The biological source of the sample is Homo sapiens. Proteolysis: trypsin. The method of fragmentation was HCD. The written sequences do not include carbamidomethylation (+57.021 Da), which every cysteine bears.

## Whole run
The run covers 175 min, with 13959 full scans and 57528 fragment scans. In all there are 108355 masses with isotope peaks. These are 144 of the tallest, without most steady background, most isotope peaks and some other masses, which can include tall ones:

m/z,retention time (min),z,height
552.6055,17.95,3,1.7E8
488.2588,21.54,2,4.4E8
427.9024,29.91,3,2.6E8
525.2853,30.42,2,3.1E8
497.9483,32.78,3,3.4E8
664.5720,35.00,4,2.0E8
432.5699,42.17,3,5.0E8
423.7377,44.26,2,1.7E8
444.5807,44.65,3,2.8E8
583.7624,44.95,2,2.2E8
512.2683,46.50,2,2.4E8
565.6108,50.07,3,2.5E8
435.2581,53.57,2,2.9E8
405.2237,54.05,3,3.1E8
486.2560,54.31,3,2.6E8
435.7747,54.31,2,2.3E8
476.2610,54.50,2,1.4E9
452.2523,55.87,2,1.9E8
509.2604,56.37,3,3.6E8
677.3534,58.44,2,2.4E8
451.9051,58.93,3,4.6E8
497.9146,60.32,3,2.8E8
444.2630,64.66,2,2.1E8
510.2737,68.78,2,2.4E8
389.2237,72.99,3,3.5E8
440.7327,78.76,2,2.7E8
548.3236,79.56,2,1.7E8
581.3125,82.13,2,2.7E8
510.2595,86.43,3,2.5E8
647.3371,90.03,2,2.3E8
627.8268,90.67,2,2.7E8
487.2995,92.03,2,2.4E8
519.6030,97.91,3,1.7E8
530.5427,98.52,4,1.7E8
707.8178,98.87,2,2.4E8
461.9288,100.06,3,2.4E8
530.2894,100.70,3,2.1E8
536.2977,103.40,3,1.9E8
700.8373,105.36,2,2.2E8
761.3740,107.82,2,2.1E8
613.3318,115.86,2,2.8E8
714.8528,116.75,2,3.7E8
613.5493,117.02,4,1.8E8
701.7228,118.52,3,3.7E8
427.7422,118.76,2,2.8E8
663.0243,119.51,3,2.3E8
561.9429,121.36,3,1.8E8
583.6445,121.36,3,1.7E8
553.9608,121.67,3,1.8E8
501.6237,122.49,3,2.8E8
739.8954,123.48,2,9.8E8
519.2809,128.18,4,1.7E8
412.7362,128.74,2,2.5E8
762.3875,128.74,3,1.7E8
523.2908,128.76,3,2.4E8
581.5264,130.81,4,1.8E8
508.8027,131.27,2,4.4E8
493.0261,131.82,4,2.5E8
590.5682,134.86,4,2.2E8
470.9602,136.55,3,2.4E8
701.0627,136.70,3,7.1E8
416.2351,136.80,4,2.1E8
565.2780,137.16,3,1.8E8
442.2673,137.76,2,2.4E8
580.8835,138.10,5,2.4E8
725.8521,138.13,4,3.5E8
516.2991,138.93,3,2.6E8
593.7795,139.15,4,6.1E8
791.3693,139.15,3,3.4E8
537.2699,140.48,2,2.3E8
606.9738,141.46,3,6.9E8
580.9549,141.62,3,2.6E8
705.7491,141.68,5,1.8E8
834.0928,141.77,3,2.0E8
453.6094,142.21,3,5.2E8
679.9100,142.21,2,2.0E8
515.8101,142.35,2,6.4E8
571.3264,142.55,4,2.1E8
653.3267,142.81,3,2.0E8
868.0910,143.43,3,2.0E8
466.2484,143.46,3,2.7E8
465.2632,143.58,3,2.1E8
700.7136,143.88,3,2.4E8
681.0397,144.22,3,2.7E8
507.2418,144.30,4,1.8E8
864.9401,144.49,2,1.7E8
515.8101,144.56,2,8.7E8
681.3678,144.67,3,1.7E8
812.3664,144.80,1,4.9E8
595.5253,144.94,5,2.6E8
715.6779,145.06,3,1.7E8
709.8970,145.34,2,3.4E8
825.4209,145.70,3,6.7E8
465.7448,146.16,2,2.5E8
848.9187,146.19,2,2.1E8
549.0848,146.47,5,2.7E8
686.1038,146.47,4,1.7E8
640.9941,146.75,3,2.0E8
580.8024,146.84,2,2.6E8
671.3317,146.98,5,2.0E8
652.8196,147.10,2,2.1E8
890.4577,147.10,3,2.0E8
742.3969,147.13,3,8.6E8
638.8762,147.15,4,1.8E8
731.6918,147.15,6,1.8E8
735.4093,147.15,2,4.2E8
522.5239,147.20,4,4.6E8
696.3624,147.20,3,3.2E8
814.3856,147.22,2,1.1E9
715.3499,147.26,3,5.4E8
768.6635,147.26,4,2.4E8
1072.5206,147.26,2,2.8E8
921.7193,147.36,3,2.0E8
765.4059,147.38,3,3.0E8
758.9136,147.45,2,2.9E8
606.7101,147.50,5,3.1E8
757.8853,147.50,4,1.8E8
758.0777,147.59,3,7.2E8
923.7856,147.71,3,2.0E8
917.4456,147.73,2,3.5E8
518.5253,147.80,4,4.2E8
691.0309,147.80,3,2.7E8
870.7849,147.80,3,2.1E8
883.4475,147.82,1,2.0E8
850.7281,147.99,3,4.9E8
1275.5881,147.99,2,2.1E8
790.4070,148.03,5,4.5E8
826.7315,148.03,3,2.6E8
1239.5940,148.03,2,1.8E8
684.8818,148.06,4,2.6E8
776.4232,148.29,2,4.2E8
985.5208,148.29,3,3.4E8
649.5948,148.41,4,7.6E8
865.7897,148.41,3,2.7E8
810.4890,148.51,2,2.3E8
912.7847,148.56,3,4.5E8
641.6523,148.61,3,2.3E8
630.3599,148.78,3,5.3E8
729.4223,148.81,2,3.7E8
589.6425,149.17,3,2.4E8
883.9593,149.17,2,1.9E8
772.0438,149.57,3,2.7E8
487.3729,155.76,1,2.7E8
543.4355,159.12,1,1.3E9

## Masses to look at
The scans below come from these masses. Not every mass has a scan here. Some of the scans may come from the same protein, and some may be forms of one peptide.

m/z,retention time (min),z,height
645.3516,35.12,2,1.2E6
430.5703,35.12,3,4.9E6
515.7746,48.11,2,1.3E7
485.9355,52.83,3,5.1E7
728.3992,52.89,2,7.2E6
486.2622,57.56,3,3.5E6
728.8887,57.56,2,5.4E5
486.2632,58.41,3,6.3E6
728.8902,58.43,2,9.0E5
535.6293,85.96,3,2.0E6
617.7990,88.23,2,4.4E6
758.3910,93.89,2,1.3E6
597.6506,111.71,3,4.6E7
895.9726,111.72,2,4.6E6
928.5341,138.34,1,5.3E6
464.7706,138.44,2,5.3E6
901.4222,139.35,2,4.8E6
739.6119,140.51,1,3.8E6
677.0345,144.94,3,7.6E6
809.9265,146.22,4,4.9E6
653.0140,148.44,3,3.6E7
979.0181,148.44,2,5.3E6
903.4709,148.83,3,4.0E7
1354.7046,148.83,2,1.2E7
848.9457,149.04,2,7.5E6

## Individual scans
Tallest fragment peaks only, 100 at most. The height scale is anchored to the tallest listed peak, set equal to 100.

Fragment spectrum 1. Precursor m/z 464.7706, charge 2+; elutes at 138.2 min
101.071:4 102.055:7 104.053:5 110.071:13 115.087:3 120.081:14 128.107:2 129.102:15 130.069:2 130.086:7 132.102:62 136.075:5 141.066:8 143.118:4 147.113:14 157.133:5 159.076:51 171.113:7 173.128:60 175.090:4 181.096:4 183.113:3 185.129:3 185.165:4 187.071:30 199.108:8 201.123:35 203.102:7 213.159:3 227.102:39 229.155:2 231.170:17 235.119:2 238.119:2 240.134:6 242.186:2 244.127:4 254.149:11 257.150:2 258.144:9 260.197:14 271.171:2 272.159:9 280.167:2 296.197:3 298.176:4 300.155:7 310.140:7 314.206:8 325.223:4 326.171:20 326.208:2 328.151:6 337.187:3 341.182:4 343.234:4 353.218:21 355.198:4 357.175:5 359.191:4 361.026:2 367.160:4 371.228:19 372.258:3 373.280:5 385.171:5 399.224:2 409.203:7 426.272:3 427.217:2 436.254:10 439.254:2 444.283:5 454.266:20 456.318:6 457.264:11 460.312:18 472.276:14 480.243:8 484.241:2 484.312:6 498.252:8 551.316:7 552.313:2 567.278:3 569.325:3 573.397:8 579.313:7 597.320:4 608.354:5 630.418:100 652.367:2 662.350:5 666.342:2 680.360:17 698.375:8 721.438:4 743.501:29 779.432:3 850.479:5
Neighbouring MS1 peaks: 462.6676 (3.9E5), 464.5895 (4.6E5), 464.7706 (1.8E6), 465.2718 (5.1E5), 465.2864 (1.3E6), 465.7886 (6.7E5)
Ion assignments: 132.102 [y1], 231.170 [y2], 457.264 [y4], 201.123 [b2], 314.206 [b3], 371.228 [b4], 472.276 [b5], 569.325 [b6], 698.375 [b7], 213.159 [y2-H2O], 439.254 [y4-H2O], 597.320 [y6-H2O], 183.113 [b2-H2O], 296.197 [b3-H2O], 353.218 [b4-H2O], 454.266 [b5-H2O], 551.316 [b6-H2O], 680.360 [b7-H2O], 779.432 [b8-H2O], 173.128 [a2], 343.234 [a4], 444.283 [a5], 254.149 [internal LGT-H2O], 272.159 [internal LGT], 310.140 [internal TPE-H2O], 326.171 [internal PEV], 328.151 [internal TPE], 385.171 [internal GTPE], 427.217 [internal TPEV], 102.055 [imm. E]
Best candidate: TVLGTPEVL
Assignment confidence: firm, 99%
Also possible: -

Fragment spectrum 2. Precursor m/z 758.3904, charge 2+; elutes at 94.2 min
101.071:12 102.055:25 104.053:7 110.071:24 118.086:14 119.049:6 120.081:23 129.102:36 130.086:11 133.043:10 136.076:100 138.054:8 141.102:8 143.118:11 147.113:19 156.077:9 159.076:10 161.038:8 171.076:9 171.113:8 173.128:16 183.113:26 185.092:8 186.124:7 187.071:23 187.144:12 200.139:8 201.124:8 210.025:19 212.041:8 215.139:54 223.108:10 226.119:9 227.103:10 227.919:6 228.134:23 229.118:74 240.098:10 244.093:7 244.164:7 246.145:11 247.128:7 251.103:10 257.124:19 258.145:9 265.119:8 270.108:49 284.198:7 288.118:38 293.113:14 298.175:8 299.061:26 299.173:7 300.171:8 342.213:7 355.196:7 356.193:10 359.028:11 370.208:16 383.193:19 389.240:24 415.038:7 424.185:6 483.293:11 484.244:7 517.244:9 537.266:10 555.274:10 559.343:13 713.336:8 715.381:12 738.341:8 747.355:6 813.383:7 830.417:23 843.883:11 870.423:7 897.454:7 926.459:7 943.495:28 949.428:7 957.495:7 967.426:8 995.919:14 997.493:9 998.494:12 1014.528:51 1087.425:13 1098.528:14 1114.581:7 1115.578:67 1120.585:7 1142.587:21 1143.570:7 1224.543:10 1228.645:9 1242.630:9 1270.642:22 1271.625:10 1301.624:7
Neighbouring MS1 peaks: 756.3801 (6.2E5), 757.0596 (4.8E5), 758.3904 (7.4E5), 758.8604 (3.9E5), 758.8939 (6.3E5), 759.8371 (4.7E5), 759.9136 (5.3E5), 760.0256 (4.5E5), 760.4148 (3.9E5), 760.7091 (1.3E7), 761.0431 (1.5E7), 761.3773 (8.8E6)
Ion assignments: 118.086 [y1], 246.145 [y2], 715.381 [y6], 830.417 [y7], 943.495 [y8], 1115.578 [y10], 1228.645 [y11], 187.071 [b2], 288.118 [b3], 957.495 [b9], 1014.528 [b10], 1142.587 [b11], 1270.642 [b12], 228.134 [y2-H2O], 229.118 [y2-NH3], 356.193 [y3-H2O], 813.383 [y7-NH3], 926.459 [y8-NH3], 270.108 [b3-H2O], 383.193 [b4-H2O], 484.244 [b5-H2O], 555.274 [b6-H2O], 997.493 [b10-NH3], 159.076 [a2], 1114.581 [a11], 101.071 [imm. Q]
Best candidate: DATLTALDRGQQQV
Assignment confidence: firm, 99%
Also possible: -

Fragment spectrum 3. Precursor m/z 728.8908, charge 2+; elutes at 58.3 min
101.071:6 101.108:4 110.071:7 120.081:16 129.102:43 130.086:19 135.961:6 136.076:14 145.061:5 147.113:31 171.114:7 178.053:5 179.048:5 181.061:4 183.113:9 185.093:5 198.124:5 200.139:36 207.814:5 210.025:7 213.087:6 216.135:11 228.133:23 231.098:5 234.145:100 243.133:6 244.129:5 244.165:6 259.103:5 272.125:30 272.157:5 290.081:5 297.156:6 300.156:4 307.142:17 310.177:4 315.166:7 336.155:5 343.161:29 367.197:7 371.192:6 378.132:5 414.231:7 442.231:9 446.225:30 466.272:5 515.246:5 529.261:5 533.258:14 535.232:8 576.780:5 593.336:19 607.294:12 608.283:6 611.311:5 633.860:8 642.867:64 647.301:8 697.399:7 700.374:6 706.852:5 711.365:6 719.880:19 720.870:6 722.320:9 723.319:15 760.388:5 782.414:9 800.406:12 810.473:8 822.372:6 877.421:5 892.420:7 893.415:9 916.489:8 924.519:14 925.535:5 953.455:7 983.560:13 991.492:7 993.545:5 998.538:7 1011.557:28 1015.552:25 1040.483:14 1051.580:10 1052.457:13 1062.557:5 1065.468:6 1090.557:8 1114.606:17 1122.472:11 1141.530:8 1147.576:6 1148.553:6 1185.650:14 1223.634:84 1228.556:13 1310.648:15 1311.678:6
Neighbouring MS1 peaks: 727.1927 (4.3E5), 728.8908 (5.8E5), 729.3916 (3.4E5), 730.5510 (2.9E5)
Ion assignments: 147.113 [y1], 234.145 [y2], 446.225 [y4], 533.258 [y5], 647.301 [y6], 760.388 [y7], 916.489 [y8], 1015.552 [y9], 1114.606 [y10], 1185.650 [y11], 593.336 [y11^2], 642.867 [y12^2], 700.374 [y13^2], 272.125 [b3], 343.161 [b4], 442.231 [b5], 697.399 [b7], 810.473 [b8], 924.519 [b9], 1011.557 [b10], 1223.634 [b12], 1310.648 [b13], 129.102 [y1-H2O], 130.086 [y1-NH3], 216.135 [y2-H2O], 515.246 [y5-H2O], 998.538 [y9-NH3], 633.860 [y12-H2O^2], 993.545 [b10-H2O], 145.061 [a2], 244.129 [a3], 315.166 [a4], 414.231 [a5], 983.560 [a10], 719.880 [precursor-H2O^2], 171.114 [internal VA], 185.093 [internal SP], 200.139 [internal IN-CO], 213.087 [internal PN[+0.9840]], 228.133 [internal IN], 101.108 [imm. K]
Best candidate: GDVAVVRINSPN[+0.9840]SK
Assignment confidence: firm, 99%
Also possible: -

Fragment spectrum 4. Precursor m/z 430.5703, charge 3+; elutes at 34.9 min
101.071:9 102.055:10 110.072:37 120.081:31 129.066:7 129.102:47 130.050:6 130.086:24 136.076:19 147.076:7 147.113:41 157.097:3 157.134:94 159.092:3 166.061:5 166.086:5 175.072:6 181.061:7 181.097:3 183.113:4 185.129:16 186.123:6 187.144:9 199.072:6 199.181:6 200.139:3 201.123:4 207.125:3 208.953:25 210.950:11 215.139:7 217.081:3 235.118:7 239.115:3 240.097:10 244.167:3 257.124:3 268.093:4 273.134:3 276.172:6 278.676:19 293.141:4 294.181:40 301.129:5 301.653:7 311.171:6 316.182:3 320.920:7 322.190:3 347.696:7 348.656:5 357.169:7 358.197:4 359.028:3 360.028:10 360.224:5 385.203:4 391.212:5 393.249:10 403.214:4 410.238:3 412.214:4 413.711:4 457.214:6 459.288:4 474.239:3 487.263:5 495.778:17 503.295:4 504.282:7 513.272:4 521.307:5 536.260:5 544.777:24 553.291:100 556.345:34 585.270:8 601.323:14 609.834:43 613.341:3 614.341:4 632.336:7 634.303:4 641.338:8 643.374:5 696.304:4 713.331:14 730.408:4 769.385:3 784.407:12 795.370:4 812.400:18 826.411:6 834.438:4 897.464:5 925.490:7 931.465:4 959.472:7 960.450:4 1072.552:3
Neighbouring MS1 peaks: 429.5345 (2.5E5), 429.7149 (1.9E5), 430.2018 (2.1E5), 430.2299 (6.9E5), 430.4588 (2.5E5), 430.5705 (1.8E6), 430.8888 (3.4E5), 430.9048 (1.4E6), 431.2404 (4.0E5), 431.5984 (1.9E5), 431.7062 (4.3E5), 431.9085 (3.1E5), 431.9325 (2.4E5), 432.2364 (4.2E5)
Ion assignments: 147.113 [y1], 294.181 [y2], 393.249 [y3], 521.307 [y4], 495.778 [y8^2], 553.291 [y9^2], 609.834 [y10^2], 185.129 [b2], 641.338 [b6], 385.203 [b7^2], 129.102 [y1-H2O], 130.086 [y1-NH3], 276.172 [y2-H2O], 503.295 [y4-H2O], 504.282 [y4-NH3], 632.336 [y5-NH3], 487.263 [y8-NH3^2], 544.777 [y9-NH3^2], 601.323 [y10-NH3^2], 157.134 [a2], 613.341 [a6], 257.124 [internal QQ], 457.214 [internal DRGQ], 101.071 [imm. Q], 120.081 [imm. F]
Best candidate: ALDRGQQQVFK
Assignment confidence: firm, 99%
Also possible: -

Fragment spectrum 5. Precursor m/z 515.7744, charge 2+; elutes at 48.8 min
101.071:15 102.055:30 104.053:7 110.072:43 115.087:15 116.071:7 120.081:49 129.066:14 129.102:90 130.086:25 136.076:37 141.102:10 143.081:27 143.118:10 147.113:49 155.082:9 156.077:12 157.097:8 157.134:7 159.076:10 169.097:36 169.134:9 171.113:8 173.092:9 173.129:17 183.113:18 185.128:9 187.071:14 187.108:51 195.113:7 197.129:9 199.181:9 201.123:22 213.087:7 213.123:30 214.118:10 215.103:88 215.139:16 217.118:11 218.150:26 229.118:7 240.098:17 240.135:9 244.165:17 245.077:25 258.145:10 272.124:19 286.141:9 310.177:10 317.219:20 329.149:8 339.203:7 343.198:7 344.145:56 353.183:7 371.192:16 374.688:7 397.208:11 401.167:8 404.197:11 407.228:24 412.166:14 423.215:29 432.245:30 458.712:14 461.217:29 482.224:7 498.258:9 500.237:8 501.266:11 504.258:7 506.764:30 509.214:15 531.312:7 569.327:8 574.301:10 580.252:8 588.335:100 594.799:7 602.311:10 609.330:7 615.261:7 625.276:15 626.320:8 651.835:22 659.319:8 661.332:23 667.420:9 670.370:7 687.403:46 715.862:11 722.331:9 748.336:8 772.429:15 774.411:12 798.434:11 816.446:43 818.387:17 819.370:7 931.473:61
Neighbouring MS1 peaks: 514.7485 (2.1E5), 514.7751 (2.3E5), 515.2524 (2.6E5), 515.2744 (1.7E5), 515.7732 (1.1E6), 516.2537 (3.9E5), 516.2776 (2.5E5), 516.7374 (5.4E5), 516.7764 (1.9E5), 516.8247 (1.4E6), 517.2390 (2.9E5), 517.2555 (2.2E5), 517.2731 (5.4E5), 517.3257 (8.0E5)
Ion assignments: 147.113 [y1], 218.150 [y2], 317.219 [y3], 432.245 [y4], 531.312 [y5], 588.335 [y6], 687.403 [y7], 816.446 [y8], 931.473 [y9], 215.103 [b2], 344.145 [b3], 500.237 [b5], 129.102 [y1-H2O], 130.086 [y1-NH3], 201.123 [y2-NH3], 670.370 [y7-NH3], 798.434 [y8-H2O], 482.224 [b5-H2O], 187.108 [a2], 506.764 [precursor-H2O^2], 272.124 [internal GVD], 286.141 [internal EVG], 371.192 [internal VGVD], 401.167 [internal DEVG], 102.055 [imm. E]
Best candidate: VDEVGVDVAK
Assignment confidence: firm, 99%
Also possible: -

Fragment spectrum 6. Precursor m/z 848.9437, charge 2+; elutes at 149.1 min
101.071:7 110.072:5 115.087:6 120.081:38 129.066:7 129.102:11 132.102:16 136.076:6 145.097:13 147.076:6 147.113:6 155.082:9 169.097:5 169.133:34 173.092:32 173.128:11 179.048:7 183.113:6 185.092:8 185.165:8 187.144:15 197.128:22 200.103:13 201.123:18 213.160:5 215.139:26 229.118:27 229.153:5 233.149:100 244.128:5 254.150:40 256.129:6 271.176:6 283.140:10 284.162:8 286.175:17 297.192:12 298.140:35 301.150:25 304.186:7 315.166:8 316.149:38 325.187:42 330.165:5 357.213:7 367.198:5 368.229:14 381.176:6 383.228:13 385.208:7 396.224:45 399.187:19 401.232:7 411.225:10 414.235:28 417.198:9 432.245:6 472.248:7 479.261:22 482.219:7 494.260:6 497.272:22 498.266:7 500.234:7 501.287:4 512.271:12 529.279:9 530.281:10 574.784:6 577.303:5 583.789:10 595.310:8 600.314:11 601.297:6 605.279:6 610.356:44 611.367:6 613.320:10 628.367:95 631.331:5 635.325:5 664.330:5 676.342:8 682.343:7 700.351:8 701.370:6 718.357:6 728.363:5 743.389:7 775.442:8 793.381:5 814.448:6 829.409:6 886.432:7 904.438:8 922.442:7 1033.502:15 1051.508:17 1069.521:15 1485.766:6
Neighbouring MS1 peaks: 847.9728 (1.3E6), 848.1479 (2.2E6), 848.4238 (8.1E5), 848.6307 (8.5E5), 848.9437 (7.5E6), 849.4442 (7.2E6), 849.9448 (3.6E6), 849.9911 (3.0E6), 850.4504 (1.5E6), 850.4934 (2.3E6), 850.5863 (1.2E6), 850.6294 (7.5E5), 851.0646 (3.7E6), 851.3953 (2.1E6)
Ion assignments: 132.102 [y1], 233.149 [y2], 304.186 [y3], 432.245 [y5], 628.367 [y7], 775.442 [y8], 229.118 [b2], 316.149 [b3], 530.281 [b5], 631.331 [b6], 718.357 [b7], 1069.521 [b10], 215.139 [y2-H2O], 286.175 [y3-H2O], 357.213 [y4-H2O], 414.235 [y5-H2O], 610.356 [y7-H2O], 814.448 [y9-H2O], 298.140 [b3-H2O], 411.225 [b4-H2O], 512.271 [b5-H2O], 613.320 [b6-H2O], 700.351 [b7-H2O], 904.438 [b9-H2O], 1051.508 [b10-H2O], 201.123 [a2], 101.071 [internal GA-CO], 129.066 [internal GA], 145.097 [internal AT-CO], 155.082 [internal AT-H2O], 169.133 [internal PV-CO], 173.092 [internal AT], 197.128 [internal PV], 200.103 [internal GAA], 244.128 [internal AAT], 254.150 [internal PVG], 301.150 [internal GAAT], 325.187 [internal PVGA], 396.224 [internal PVGAA], 417.198 [internal DSLT], 497.272 [internal PVGAAT], 120.081 [imm. F]
Best candidate: LDSLTTSFGFPVGAATL
Assignment confidence: firm, 99%
Also possible: -

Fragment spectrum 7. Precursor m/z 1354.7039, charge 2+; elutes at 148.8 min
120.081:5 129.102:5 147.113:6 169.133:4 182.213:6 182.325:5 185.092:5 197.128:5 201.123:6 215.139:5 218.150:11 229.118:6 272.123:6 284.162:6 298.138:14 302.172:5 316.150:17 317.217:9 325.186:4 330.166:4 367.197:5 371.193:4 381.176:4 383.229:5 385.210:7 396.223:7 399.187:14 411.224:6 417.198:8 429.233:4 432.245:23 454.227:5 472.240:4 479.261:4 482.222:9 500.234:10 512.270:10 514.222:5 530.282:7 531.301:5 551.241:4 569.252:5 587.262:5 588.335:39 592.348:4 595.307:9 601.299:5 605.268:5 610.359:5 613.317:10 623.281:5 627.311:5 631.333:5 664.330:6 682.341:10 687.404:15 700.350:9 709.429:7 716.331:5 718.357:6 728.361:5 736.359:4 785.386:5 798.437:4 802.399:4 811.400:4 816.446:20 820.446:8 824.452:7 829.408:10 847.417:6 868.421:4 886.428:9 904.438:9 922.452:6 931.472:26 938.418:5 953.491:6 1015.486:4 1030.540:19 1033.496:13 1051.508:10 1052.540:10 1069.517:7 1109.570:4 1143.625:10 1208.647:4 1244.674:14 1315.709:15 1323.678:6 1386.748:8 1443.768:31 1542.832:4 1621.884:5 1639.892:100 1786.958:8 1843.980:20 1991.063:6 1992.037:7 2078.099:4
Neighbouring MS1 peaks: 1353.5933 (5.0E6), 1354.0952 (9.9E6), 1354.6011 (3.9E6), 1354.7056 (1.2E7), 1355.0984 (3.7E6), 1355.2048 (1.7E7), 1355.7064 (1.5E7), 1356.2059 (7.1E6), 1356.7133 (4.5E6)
Relative to scan 6, this peptide measures about 1011.52 Da heavier. The peaks in common include that scan's b2, b3, b5, b6, b7 and b10. Shifted by that mass: that scan's y1 to 1143.625 (y11 here), y2 to 1244.674 (y12 here), y3 to 1315.709 (y13 here), y5 to 1443.768 (y15 here), y7 to 1639.892 (y17 here).
Ion assignments: 147.113 [y1], 218.150 [y2], 317.217 [y3], 432.245 [y4], 588.335 [y6], 687.404 [y7], 816.446 [y8], 931.472 [y9], 1030.540 [y10], 1143.625 [y11], 1244.674 [y12], 1315.709 [y13], 1386.748 [y14], 1443.768 [y15], 1542.832 [y16], 1639.892 [y17], 820.446 [y17^2], 1786.958 [y18], 1843.980 [y19], 1991.063 [y20], 229.118 [b2], 316.150 [b3], 429.233 [b4], 530.282 [b5], 631.333 [b6], 718.357 [b7], 922.452 [b9], 1069.517 [b10], 129.102 [y1-H2O], 798.437 [y8-H2O], 1621.884 [y17-H2O], 298.138 [b3-H2O], 411.224 [b4-H2O], 512.270 [b5-H2O], 613.317 [b6-H2O], 700.350 [b7-H2O], 847.417 [b8-H2O], 904.438 [b9-H2O], 1051.508 [b10-H2O], 201.123 [a2], 169.133 [internal PV-CO], 197.128 [internal PV], 215.139 [internal LT], 272.123 [internal GVD], 284.162 [internal SLT-H2O], 302.172 [internal SLT], 325.186 [internal PVGA], 371.193 [internal VGVD], 385.210 [internal EVGV], 396.223 [internal PVGAA], 417.198 [internal DSLT], 120.081 [imm. F]
Best candidate: LDSLTTSFGFPVGAATLVDEVGVDVAK
Assignment confidence: firm, 99%
Also possible: -

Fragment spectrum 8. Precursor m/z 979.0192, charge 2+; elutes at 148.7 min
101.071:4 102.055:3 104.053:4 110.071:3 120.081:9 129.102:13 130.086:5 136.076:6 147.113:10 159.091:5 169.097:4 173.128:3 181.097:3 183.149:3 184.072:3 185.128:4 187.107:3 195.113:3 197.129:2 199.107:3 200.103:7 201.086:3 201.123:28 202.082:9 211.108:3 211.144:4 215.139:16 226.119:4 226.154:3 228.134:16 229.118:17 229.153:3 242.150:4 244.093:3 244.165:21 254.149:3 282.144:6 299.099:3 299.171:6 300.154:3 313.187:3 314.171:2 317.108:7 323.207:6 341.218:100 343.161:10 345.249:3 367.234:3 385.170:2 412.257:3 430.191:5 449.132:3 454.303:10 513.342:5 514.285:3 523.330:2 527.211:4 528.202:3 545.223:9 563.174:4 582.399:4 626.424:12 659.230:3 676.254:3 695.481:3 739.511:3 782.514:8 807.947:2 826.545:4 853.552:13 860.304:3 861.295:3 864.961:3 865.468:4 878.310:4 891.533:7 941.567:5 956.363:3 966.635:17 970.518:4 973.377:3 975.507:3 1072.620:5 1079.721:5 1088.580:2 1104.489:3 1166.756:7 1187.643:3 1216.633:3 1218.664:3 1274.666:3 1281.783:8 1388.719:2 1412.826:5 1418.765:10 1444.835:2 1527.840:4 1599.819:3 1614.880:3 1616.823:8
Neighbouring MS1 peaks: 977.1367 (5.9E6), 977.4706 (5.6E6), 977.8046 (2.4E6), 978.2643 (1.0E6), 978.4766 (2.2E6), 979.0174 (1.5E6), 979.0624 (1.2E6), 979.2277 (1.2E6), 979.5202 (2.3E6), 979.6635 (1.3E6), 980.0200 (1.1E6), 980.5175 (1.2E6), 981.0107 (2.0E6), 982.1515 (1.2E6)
Ion assignments: 147.113 [y1], 244.165 [y2], 341.218 [y3], 454.303 [y4], 582.399 [y5], 695.481 [y6], 782.514 [y7], 853.552 [y8], 966.635 [y9], 1079.721 [y10], 1166.756 [y11], 1281.783 [y12], 1412.826 [y13], 1527.840 [y14], 1614.880 [y15], 807.947 [y15^2], 864.961 [y16^2], 229.118 [b2], 343.161 [b3], 430.191 [b4], 545.223 [b5], 676.254 [b6], 1104.489 [b10], 1616.823 [b15], 129.102 [y1-H2O], 130.086 [y1-NH3], 226.154 [y2-H2O], 323.207 [y3-H2O], 211.108 [b2-H2O], 527.211 [b5-H2O], 659.230 [b6-NH3], 860.304 [b8-H2O], 861.295 [b8-NH3], 201.123 [a2], 183.149 [internal LP-CO], 184.072 [internal NS-H2O], 185.128 [internal LA], 195.113 [internal PP], 202.082 [internal NS], 211.144 [internal LP], 228.134 [internal LN], 299.099 [internal NSD-H2O], 317.108 [internal NSD], 449.132 [internal SDMD], 104.053 [imm. M], 865.468 [y16^2 13C]
Best candidate: DLNSDMDSILASLKLPPK
Assignment confidence: firm, 99%
Also possible: -

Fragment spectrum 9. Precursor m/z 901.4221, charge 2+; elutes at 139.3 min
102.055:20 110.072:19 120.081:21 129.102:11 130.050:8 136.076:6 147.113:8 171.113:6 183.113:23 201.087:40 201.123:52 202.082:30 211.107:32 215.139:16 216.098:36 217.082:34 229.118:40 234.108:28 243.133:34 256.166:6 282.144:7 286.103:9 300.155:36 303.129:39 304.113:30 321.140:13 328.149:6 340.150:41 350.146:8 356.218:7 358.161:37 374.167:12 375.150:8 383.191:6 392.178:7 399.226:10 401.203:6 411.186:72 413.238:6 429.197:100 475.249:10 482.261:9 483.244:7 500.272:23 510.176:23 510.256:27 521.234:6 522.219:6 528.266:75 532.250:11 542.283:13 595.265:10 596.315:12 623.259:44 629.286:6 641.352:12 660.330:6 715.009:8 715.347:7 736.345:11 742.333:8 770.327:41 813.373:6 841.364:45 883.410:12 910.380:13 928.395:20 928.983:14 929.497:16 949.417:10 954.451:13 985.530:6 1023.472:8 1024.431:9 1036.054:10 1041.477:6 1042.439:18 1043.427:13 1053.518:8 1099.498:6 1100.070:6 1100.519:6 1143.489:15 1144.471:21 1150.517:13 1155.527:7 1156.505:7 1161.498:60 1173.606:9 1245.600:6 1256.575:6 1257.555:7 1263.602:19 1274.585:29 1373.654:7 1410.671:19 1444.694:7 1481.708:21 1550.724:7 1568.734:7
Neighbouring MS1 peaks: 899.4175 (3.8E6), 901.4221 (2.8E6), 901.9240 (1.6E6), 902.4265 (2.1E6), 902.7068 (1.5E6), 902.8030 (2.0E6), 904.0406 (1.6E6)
Ion assignments: 234.108 [y2], 321.140 [y3], 392.178 [y4], 949.417 [y8], 1161.498 [y10], 1274.585 [y11], 1373.654 [y12], 1444.694 [y13], 229.118 [b2], 358.161 [b3], 429.197 [b4], 528.266 [b5], 641.352 [b6], 1150.517 [b10], 1263.602 [b11], 1410.671 [b12], 1481.708 [b13], 1568.734 [b14], 216.098 [y2-H2O], 217.082 [y2-NH3], 303.129 [y3-H2O], 304.113 [y3-NH3], 374.167 [y4-H2O], 375.150 [y4-NH3], 521.234 [y5-H2O], 522.219 [y5-NH3], 1143.489 [y10-H2O], 1144.471 [y10-NH3], 1256.575 [y11-H2O], 1257.555 [y11-NH3], 629.286 [y11-NH3^2], 211.107 [b2-H2O], 340.150 [b3-H2O], 411.186 [b4-H2O], 510.256 [b5-H2O], 1245.600 [b11-H2O], 1550.724 [b14-H2O], 102.055 [a1], 201.123 [a2], 401.203 [a4], 500.272 [a5], 171.113 [internal AV], 201.087 [internal EA], 202.082 [internal SN], 282.144 [internal VEA-H2O], 300.155 [internal VEA], 350.146 [internal PDH], 399.226 [internal VEAV], 413.238 [internal EAVI], 510.176 [internal PDHC], 623.259 [internal PDHCI], 770.327 [internal PDHCIF], 110.072 [imm. H], 120.081 [imm. F]
Best candidate: EVEAVIPDHCIFASNT
Assignment confidence: firm, 99%
Also possible: -

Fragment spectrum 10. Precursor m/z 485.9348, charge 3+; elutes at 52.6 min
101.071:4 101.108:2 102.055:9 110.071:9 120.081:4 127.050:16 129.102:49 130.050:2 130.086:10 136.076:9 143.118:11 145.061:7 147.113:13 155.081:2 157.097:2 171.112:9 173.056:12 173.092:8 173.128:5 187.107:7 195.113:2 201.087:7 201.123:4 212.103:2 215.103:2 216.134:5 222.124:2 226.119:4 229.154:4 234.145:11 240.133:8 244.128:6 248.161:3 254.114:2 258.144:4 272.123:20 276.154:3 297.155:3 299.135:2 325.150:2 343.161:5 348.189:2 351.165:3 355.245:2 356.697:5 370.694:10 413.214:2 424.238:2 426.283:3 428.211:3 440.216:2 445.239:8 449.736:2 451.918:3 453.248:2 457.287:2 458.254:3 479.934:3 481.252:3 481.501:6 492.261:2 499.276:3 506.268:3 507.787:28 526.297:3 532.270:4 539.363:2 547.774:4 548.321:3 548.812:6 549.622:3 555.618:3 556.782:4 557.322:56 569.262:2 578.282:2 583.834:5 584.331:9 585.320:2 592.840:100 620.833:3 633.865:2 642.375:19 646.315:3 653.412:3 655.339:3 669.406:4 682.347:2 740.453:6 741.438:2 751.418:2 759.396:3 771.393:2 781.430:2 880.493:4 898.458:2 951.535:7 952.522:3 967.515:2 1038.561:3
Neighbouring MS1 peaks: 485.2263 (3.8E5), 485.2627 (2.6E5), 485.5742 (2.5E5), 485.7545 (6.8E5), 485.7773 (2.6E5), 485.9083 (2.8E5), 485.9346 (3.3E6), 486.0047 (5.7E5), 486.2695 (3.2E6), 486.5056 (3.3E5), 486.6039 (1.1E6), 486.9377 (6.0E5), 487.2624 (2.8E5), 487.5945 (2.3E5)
Relative to scan 3, this peptide measures about 0.98 Da lighter. The peaks in common include scan 3's b3, b4, y1 and y2. Shifted by that mass, divided by the ion's charge: scan 3's y4 to 445.239, y5 to 532.270, y6 to 646.315, y7 to 759.396, y11^2 to 592.840.
Ion assignments: 147.113 [y1], 234.145 [y2], 348.189 [y3], 445.239 [y4], 532.270 [y5], 646.315 [y6], 759.396 [y7], 458.254 [y8^2], 507.787 [y9^2], 557.322 [y10^2], 592.840 [y11^2], 642.375 [y12^2], 173.056 [b2], 272.123 [b3], 343.161 [b4], 655.339 [b13^2], 129.102 [y1-H2O], 130.086 [y1-NH3], 216.134 [y2-H2O], 428.211 [y4-NH3], 449.736 [y8-NH3^2], 499.276 [y9-NH3^2], 548.321 [y10-H2O^2], 548.812 [y10-NH3^2], 583.834 [y11-H2O^2], 584.331 [y11-NH3^2], 633.865 [y12-NH3^2], 254.114 [b3-H2O], 325.150 [b4-H2O], 145.061 [a2], 244.128 [a3], 479.934 [precursor-H2O^3], 143.118 [internal VA-CO], 171.112 [internal VA], 187.107 [internal DV-CO], 212.103 [internal PN], 215.103 [internal DV], 299.135 [internal NSP], 355.245 [internal VVR], 426.283 [internal AVVR], 101.108 [imm. K]
Best candidate: GDVAVVRINSPNSK
Assignment confidence: firm, 99%
Also possible: -

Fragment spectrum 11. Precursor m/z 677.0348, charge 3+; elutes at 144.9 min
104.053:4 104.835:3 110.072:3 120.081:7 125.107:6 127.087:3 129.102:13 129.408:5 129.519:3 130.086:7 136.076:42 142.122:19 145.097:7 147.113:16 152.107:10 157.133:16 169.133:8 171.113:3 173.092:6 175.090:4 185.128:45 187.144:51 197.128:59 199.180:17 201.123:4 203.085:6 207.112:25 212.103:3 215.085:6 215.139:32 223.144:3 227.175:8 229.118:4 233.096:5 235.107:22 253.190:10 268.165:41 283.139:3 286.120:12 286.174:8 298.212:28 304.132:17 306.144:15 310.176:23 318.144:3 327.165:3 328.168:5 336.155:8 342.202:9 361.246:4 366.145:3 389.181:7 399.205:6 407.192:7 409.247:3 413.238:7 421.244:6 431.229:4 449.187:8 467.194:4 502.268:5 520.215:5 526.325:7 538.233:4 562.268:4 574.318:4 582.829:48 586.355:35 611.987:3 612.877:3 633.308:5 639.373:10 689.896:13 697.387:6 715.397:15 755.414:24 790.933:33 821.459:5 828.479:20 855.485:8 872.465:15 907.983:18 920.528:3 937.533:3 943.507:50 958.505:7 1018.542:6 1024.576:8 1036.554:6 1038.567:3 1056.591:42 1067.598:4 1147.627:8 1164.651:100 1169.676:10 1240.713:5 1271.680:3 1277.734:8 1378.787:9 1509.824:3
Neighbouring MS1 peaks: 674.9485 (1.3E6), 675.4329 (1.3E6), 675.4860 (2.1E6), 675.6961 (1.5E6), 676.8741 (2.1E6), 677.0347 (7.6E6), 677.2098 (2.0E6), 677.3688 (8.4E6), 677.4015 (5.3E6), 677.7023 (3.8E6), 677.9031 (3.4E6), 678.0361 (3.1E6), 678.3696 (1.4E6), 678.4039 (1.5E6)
Ion assignments: 147.113 [y1], 310.176 [y2], 409.247 [y3], 821.459 [y6], 920.528 [y7], 1067.598 [y8], 1164.651 [y9], 582.829 [y9^2], 1277.734 [y10], 639.373 [y10^2], 1378.787 [y11], 689.896 [y11^2], 1509.824 [y12], 755.414 [y12^2], 790.933 [y13^2], 872.465 [y14^2], 907.983 [y15^2], 958.505 [y16^2], 215.139 [b2], 286.174 [b3], 129.102 [y1-H2O], 130.086 [y1-NH3], 1147.627 [y9-NH3], 574.318 [y9-NH3^2], 197.128 [b2-H2O], 268.165 [b3-H2O], 431.229 [b4-H2O], 502.268 [b5-H2O], 633.308 [b6-H2O], 187.144 [a2], 145.097 [internal TA-CO], 173.092 [internal TA], 175.090 [internal AM-CO], 203.085 [internal AM], 207.112 [internal AY-CO], 215.085 [internal MT-H2O], 233.096 [internal MT], 235.107 [internal AY], 286.120 [internal AMT-H2O], 304.132 [internal AMT], 306.144 [internal AYA], 318.144 [internal TAY-H2O], 336.155 [internal TAY], 366.145 [internal YAM], 407.192 [internal TAYA], 467.194 [internal YAMT], 104.053 [imm. M], 120.081 [imm. F], 136.076 [imm. Y]
Best candidate: LTAYAMTIPFVRQQVYK
Assignment confidence: firm, 99%
Also possible: -

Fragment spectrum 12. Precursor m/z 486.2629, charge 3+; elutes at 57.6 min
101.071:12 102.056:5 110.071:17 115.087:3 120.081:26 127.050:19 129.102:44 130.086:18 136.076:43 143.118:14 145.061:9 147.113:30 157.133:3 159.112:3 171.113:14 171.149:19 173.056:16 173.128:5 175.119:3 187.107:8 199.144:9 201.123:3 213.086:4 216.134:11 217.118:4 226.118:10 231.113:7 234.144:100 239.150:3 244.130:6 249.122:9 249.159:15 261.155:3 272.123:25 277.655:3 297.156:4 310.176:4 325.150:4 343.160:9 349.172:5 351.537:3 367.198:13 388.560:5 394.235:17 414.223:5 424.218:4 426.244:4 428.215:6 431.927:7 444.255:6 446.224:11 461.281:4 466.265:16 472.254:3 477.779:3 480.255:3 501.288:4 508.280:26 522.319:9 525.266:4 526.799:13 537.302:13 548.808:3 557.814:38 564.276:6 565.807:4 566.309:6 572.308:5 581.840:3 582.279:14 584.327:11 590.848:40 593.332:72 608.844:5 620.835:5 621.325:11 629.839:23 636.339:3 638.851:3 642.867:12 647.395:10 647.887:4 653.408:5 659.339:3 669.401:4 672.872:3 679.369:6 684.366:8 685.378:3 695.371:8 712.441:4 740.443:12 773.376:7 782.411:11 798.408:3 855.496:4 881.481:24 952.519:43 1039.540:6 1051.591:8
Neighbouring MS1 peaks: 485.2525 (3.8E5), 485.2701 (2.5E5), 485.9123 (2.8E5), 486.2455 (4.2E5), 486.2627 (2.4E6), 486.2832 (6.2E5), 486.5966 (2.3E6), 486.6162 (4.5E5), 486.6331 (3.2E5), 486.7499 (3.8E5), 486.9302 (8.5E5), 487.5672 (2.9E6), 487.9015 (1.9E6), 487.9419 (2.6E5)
Same neutral mass as scan 3, in a different charge state. Shared peaks include that scan's b3, b4, y1, y2, y4, y11^2 and y12^2.
Ion assignments: 147.113 [y1], 234.144 [y2], 349.172 [y3], 446.224 [y4], 508.280 [y9^2], 557.814 [y10^2], 593.332 [y11^2], 642.867 [y12^2], 173.056 [b2], 272.123 [b3], 343.160 [b4], 129.102 [y1-H2O], 130.086 [y1-NH3], 216.134 [y2-H2O], 217.118 [y2-NH3], 428.215 [y4-H2O], 548.808 [y10-H2O^2], 584.327 [y11-H2O^2], 325.150 [b4-H2O], 424.218 [b5-H2O], 145.061 [a2], 244.130 [a3], 480.255 [precursor-H2O^3]
Best candidate: GDVAVVRINSPN[+0.9840]SK
Assignment confidence: firm, 99%
Also possible: -

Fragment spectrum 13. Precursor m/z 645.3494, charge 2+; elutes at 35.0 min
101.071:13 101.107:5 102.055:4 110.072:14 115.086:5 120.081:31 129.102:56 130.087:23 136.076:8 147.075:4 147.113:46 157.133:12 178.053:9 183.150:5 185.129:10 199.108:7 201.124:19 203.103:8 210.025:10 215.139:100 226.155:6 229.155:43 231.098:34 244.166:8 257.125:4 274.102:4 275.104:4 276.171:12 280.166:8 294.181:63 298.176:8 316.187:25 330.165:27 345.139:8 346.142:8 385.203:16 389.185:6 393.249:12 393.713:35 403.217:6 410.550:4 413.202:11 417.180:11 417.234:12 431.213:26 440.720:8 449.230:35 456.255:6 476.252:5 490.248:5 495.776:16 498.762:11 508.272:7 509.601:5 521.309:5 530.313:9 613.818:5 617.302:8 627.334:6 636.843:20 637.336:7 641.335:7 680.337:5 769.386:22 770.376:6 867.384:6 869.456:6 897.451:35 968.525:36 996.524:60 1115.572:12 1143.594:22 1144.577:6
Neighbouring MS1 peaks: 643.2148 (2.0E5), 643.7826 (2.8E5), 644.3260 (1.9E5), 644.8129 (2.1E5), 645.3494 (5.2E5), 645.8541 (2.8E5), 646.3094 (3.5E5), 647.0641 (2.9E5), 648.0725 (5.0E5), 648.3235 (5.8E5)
The same neutral mass as scan 4, at another charge and at about the same time. Shared peaks include scan 4's b2, b6, b7^2, y1, y2, y3, y4 and y8^2.
Ion assignments: 147.113 [y1], 294.181 [y2], 393.249 [y3], 521.309 [y4], 495.776 [y8^2], 185.129 [b2], 456.255 [b4], 641.335 [b6], 769.386 [b7], 385.203 [b7^2], 897.451 [b8], 449.230 [b8^2], 996.524 [b9], 498.762 [b9^2], 1143.594 [b10], 129.102 [y1-H2O], 130.087 [y1-NH3], 276.171 [y2-H2O], 440.720 [b8-NH3^2], 490.248 [b9-NH3^2], 157.133 [a2], 869.456 [a8], 968.525 [a9], 636.843 [precursor-NH3^2], 101.071 [imm. Q], 101.107 [imm. K], 120.081 [imm. F]
Best candidate: ALDRGQQQVFK
Assignment confidence: firm, 99%
Also possible: -

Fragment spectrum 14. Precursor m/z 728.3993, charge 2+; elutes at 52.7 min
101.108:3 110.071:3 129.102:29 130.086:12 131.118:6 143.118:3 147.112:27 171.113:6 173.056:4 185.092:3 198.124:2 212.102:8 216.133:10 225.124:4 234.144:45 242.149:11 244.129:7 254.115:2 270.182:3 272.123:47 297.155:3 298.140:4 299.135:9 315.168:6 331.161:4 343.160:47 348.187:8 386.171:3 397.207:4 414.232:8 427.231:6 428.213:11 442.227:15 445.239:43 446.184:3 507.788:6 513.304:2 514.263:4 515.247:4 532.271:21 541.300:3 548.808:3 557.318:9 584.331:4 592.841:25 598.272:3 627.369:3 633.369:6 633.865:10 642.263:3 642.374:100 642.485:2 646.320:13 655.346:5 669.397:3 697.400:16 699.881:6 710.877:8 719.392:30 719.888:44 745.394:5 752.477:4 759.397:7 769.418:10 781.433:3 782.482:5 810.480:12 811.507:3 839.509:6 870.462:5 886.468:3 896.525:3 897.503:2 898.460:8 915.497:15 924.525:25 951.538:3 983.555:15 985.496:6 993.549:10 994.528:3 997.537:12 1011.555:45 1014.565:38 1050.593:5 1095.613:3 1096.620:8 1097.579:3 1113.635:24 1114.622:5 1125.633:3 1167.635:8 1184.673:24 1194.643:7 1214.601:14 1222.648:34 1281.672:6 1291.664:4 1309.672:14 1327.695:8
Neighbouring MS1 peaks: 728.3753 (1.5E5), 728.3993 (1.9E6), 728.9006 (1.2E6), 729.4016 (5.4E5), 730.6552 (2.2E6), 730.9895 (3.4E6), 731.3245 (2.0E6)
Same neutral mass as scan 10, at another charge and at about the same time. Recurring here: scan 10's y4, y5, y6, y7, y9^2, y10^2, y11^2 and y12^2.
Ion assignments: 147.112 [y1], 234.144 [y2], 348.187 [y3], 445.239 [y4], 532.271 [y5], 646.320 [y6], 759.397 [y7], 915.497 [y8], 1014.565 [y9], 507.788 [y9^2], 1113.635 [y10], 557.318 [y10^2], 1184.673 [y11], 592.841 [y11^2], 642.374 [y12^2], 699.881 [y13^2], 173.056 [b2], 272.123 [b3], 343.160 [b4], 442.227 [b5], 541.300 [b6], 697.400 [b7], 810.480 [b8], 924.525 [b9], 1011.555 [b10], 1222.648 [b12], 1309.672 [b13], 655.346 [b13^2], 129.102 [y1-H2O], 130.086 [y1-NH3], 216.133 [y2-H2O], 331.161 [y3-NH3], 427.231 [y4-H2O], 428.213 [y4-NH3], 514.263 [y5-H2O], 515.247 [y5-NH3], 997.537 [y9-NH3], 548.808 [y10-NH3^2], 1167.635 [y11-NH3], 584.331 [y11-NH3^2], 633.369 [y12-H2O^2], 633.865 [y12-NH3^2], 254.115 [b3-H2O], 993.549 [b10-H2O], 994.528 [b10-NH3], 1291.664 [b13-H2O], 244.129 [a3], 315.168 [a4], 414.232 [a5], 513.304 [a6], 782.482 [a8], 896.525 [a9], 983.555 [a10], 719.392 [precursor-H2O^2], 719.888 [precursor-NH3^2], 143.118 [internal VA-CO], 171.113 [internal VA], 185.092 [internal SP], 212.102 [internal PN], 270.182 [internal VAV], 299.135 [internal NSP], 101.108 [imm. K]
Best candidate: GDVAVVRINSPNSK
Assignment confidence: firm, 99%
Also possible: -

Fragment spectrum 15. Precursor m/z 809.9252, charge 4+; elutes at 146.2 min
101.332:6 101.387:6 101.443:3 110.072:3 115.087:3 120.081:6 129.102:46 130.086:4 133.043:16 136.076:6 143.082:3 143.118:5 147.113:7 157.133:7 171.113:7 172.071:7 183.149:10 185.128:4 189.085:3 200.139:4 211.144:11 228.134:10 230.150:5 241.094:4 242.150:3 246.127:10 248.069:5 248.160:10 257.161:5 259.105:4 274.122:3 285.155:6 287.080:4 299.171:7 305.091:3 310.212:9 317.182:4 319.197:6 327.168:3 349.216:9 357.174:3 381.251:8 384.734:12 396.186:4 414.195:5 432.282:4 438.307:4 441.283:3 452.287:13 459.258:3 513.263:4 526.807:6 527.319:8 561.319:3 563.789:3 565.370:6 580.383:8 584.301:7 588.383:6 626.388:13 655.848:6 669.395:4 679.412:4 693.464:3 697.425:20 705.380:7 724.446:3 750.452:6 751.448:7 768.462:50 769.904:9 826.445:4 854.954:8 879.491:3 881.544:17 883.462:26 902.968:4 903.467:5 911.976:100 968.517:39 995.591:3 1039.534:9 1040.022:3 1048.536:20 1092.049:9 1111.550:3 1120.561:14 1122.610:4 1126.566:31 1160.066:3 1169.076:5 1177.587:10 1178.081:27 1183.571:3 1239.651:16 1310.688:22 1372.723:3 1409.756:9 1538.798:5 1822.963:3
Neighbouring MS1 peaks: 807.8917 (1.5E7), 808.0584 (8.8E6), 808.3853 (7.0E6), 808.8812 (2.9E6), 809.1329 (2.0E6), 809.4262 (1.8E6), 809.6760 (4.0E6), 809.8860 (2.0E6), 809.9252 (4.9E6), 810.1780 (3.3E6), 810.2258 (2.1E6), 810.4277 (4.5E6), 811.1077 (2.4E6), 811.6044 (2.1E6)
Ion assignments: 147.113 [y1], 248.160 [y2], 319.197 [y3], 432.282 [y4], 588.383 [y5], 751.448 [y6], 1039.534 [y8], 1126.566 [y9], 563.789 [y9^2], 1239.651 [y10], 1310.688 [y11], 655.848 [y11^2], 1409.756 [y12], 705.380 [y12^2], 1538.798 [y13], 769.904 [y13^2], 826.445 [y14^2], 854.954 [y15^2], 883.462 [y16^2], 1822.963 [y17], 911.976 [y17^2], 968.517 [y18^2], 1048.536 [y19^2], 1092.049 [y20^2], 1120.561 [y21^2], 1178.081 [y22^2], 189.085 [b2], 317.182 [b3], 527.319 [b5], 626.388 [b6], 697.425 [b7], 349.216 [b7^2], 768.462 [b8], 384.734 [b8^2], 881.544 [b9], 129.102 [y1-H2O], 130.086 [y1-NH3], 230.150 [y2-H2O], 902.968 [y17-H2O^2], 903.467 [y17-NH3^2], 1040.022 [y19-NH3^2], 1111.550 [y21-H2O^2], 1169.076 [y22-H2O^2], 299.171 [b3-H2O], 679.412 [b7-H2O], 750.452 [b8-H2O], 1122.610 [b12-H2O], 115.087 [internal AA-CO], 143.082 [internal AA], 143.118 [internal VA-CO], 157.133 [internal AI-CO], 171.113 [internal VA], 172.071 [internal GGG], 183.149 [internal PI-CO], 185.128 [internal AI], 211.144 [internal PI], 228.134 [internal LGG], 242.150 [internal VAA], 246.127 [internal CL-CO], 248.069 [internal SC], 274.122 [internal CL], 285.155 [internal LGGG], 287.080 [internal GSC-H2O], 305.091 [internal GSC], 310.212 [internal PIV], 357.174 [internal AIN[+0.9840]G], 381.251 [internal PIVA], 438.307 [internal KPIV], 452.287 [internal PIVAA], 565.370 [internal PIVAAI], 133.043 [imm. C(cam)], 136.076 [imm. Y]
Best candidate: STKPIVAAIN[+0.9840]GSCLGGGLEVAISCQYRIATK isolated at M+1
Assignment confidence: fair, 70%
Also possible: STKPIVAAINGSCLGGGLEVAISCQYRIATK isolated at M+2 (speculative, 20%)

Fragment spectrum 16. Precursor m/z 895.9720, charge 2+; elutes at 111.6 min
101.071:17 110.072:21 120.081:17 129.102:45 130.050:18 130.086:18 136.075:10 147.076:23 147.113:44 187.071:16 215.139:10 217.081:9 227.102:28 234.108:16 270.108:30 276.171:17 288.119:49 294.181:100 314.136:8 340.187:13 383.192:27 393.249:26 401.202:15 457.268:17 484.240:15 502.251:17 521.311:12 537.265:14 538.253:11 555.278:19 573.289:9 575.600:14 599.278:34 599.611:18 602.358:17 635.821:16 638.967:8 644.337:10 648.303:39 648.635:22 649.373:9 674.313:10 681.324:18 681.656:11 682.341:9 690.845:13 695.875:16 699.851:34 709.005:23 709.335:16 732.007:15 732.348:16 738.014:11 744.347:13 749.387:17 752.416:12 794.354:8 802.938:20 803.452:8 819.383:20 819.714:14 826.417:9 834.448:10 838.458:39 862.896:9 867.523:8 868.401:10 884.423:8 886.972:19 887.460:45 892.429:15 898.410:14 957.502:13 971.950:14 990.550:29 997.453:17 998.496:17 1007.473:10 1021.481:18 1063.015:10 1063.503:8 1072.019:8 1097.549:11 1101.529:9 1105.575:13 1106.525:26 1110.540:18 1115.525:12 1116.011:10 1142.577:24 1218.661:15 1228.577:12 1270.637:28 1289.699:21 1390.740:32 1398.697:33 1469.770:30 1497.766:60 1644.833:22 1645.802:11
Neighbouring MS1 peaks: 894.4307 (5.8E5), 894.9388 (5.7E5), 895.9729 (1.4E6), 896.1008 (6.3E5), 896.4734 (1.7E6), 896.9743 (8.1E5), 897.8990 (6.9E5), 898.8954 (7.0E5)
Against scan 2, this peptide measures about 275.16 Da heavier. Shared peaks include scan 2's b2, b3, b9, b11 and b12. Moved by the same mass: scan 2's y1 to 393.249 (y3 here), y2 to 521.311 (y4 here), y6 to 990.550 (y8 here), y7 to 1105.575 (y9 here), y8 to 1218.661 (y10 here).
Ion assignments: 147.113 [y1], 294.181 [y2], 393.249 [y3], 521.311 [y4], 649.373 [y5], 834.448 [y7], 990.550 [y8], 1105.575 [y9], 1218.661 [y10], 1289.699 [y11], 1390.740 [y12], 695.875 [y12^2], 752.416 [y13^2], 802.938 [y14^2], 838.458 [y15^2], 187.071 [b2], 288.119 [b3], 401.202 [b4], 502.251 [b5], 573.289 [b6], 957.502 [b9], 1142.577 [b11], 1270.637 [b12], 635.821 [b12^2], 1398.697 [b13], 699.851 [b13^2], 1497.766 [b14], 749.387 [b14^2], 1644.833 [b15], 129.102 [y1-H2O], 130.086 [y1-NH3], 276.171 [y2-H2O], 270.108 [b3-H2O], 383.192 [b4-H2O], 484.240 [b5-H2O], 555.278 [b6-H2O], 690.845 [b13-H2O^2], 1469.770 [a14], 886.972 [precursor-H2O^2], 887.460 [precursor-NH3^2], 215.139 [internal TL], 101.071 [imm. Q], 120.081 [imm. F]
Best candidate: DATLTALDRGQQQVFK
Assignment confidence: firm, 99%
Also possible: -

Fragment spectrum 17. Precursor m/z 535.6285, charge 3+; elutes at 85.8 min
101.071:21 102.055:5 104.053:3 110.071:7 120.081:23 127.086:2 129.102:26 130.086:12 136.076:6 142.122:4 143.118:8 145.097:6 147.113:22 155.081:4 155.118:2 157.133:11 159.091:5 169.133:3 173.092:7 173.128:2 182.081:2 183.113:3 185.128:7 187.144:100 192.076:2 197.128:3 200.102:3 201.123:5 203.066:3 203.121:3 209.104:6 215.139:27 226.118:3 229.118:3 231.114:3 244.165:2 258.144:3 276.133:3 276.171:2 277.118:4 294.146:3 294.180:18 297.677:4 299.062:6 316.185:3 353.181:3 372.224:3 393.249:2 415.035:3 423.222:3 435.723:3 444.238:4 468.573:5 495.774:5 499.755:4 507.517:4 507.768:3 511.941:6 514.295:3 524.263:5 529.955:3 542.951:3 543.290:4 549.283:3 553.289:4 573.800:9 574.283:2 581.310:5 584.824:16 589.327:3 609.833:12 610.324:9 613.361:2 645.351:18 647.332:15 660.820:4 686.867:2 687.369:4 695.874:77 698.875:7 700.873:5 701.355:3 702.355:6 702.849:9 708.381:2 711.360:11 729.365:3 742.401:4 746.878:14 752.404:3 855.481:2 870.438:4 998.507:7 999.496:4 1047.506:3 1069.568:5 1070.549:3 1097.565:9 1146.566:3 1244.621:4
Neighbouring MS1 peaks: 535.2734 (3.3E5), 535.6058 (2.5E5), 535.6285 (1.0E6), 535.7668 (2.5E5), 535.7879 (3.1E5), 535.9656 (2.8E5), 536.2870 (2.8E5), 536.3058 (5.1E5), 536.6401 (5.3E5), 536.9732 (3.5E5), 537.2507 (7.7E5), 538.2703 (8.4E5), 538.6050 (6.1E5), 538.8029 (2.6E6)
Relative to scan 16, this peptide measures about 186.07 Da lighter. Recurring here: scan 16's y1, y2, y3 and y12^2. Moved by the same mass: scan 16's b4 to 215.139 (b2 here), b5 to 316.185 (b3 here).
Ion assignments: 147.113 [y1], 294.180 [y2], 393.249 [y3], 197.128 [y3^2], 495.774 [y8^2], 553.289 [y9^2], 609.833 [y10^2], 645.351 [y11^2], 695.874 [y12^2], 215.139 [b2], 316.185 [b3], 129.102 [y1-H2O], 130.086 [y1-NH3], 276.171 [y2-H2O], 686.867 [y12-H2O^2], 187.144 [a2], 529.955 [precursor-NH3^3], 145.097 [internal TA-CO], 155.081 [internal TA-H2O], 157.133 [internal AL-CO], 173.092 [internal TA], 185.128 [internal AL], 201.123 [internal LD-CO], 229.118 [internal LD], 101.071 [imm. Q], 120.081 [imm. F]
Best candidate: TLTALDRGQQQVFK
Assignment confidence: firm, 99%
Also possible: -

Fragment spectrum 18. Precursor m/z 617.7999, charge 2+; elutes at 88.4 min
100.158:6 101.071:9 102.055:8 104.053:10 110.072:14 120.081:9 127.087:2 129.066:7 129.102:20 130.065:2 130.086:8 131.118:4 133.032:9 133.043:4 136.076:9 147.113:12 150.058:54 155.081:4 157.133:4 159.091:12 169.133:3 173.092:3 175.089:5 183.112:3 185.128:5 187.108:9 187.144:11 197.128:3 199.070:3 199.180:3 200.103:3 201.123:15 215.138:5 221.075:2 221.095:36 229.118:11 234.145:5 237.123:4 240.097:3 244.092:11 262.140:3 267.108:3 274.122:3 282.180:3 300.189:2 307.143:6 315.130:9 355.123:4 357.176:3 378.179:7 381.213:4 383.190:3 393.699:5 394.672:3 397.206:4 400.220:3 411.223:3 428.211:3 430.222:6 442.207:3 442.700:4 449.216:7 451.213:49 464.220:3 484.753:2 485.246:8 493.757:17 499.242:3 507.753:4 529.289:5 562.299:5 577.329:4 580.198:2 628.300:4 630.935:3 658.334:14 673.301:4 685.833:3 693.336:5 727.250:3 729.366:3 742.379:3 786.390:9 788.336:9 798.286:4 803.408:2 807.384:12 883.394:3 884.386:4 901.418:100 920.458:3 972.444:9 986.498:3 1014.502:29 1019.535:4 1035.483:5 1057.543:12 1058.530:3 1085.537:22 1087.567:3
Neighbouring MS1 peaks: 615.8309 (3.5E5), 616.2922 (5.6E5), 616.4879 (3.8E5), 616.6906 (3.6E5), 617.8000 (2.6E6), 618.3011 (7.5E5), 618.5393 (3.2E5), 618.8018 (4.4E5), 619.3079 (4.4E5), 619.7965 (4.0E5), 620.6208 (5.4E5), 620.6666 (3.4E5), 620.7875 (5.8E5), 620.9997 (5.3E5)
Ion assignments: 147.113 [y1], 307.143 [y2], 378.179 [y3], 449.216 [y4], 562.299 [y5], 693.336 [y6], 807.384 [y7], 920.458 [y8], 1035.483 [y9], 129.066 [b2], 200.103 [b3], 315.130 [b4], 428.211 [b5], 673.301 [b7], 129.102 [y1-H2O], 130.086 [y1-NH3], 101.071 [a2], 400.220 [a5], 104.053 [imm. M], 133.043 [imm. C(cam)]
Best candidate: AGADINMLAACK
Assignment confidence: firm, 99%
Also possible: -

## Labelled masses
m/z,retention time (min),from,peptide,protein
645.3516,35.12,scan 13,ALDRGQQQVFK,HADHA
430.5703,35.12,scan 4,ALDRGQQQVFK,HADHA
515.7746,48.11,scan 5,VDEVGVDVAK,HADHA
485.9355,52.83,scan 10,GDVAVVRINSPNSK,HADHA
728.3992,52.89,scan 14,GDVAVVRINSPNSK,HADHA
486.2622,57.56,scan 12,GDVAVVRINSPN[+0.9840]SK,HADHA
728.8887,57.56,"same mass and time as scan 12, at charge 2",GDVAVVRINSPN[+0.9840]SK,HADHA
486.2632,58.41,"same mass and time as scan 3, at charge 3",GDVAVVRINSPN[+0.9840]SK,HADHA
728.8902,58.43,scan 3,GDVAVVRINSPN[+0.9840]SK,HADHA
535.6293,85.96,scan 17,TLTALDRGQQQVFK,HADHA
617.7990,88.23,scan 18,AGADINMLAACK,HADHA
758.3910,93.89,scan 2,DATLTALDRGQQQV,HADHA
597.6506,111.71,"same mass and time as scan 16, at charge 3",DATLTALDRGQQQVFK,HADHA
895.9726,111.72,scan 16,DATLTALDRGQQQVFK,HADHA
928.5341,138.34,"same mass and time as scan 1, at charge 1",TVLGTPEVL,HADHA
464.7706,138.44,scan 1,TVLGTPEVL,HADHA
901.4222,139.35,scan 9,EVEAVIPDHCIFASNT,HADHA
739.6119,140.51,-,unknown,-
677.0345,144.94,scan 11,LTAYAMTIPFVRQQVYK,HADHA
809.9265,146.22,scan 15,STKPIVAAIN[+0.9840]GSCLGGGLEVAISCQYRIATK isolated at M+1 (uncertain),HADHA
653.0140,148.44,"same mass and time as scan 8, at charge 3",DLNSDMDSILASLKLPPK,HADHA
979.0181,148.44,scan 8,DLNSDMDSILASLKLPPK,HADHA
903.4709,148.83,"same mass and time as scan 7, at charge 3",LDSLTTSFGFPVGAATLVDEVGVDVAK,HADHA
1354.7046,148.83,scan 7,LDSLTTSFGFPVGAATLVDEVGVDVAK,HADHA
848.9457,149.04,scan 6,LDSLTTSFGFPVGAATL,HADHA

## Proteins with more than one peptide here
- Scans 1, 2, 3, 4, 5, 6, 7, 8, 9, 10, 11, 12, 13, 14, 15, 16, 17 and 18: 14 peptides of Trifunctional enzyme subunit alpha, mitochondrial (HADHA, P40939). These scans cover residues 47-60, 100-111, 133-163, 167-175, 268-284, 391-406, 461-476, 571-597 and 647-664 of its 763 residues.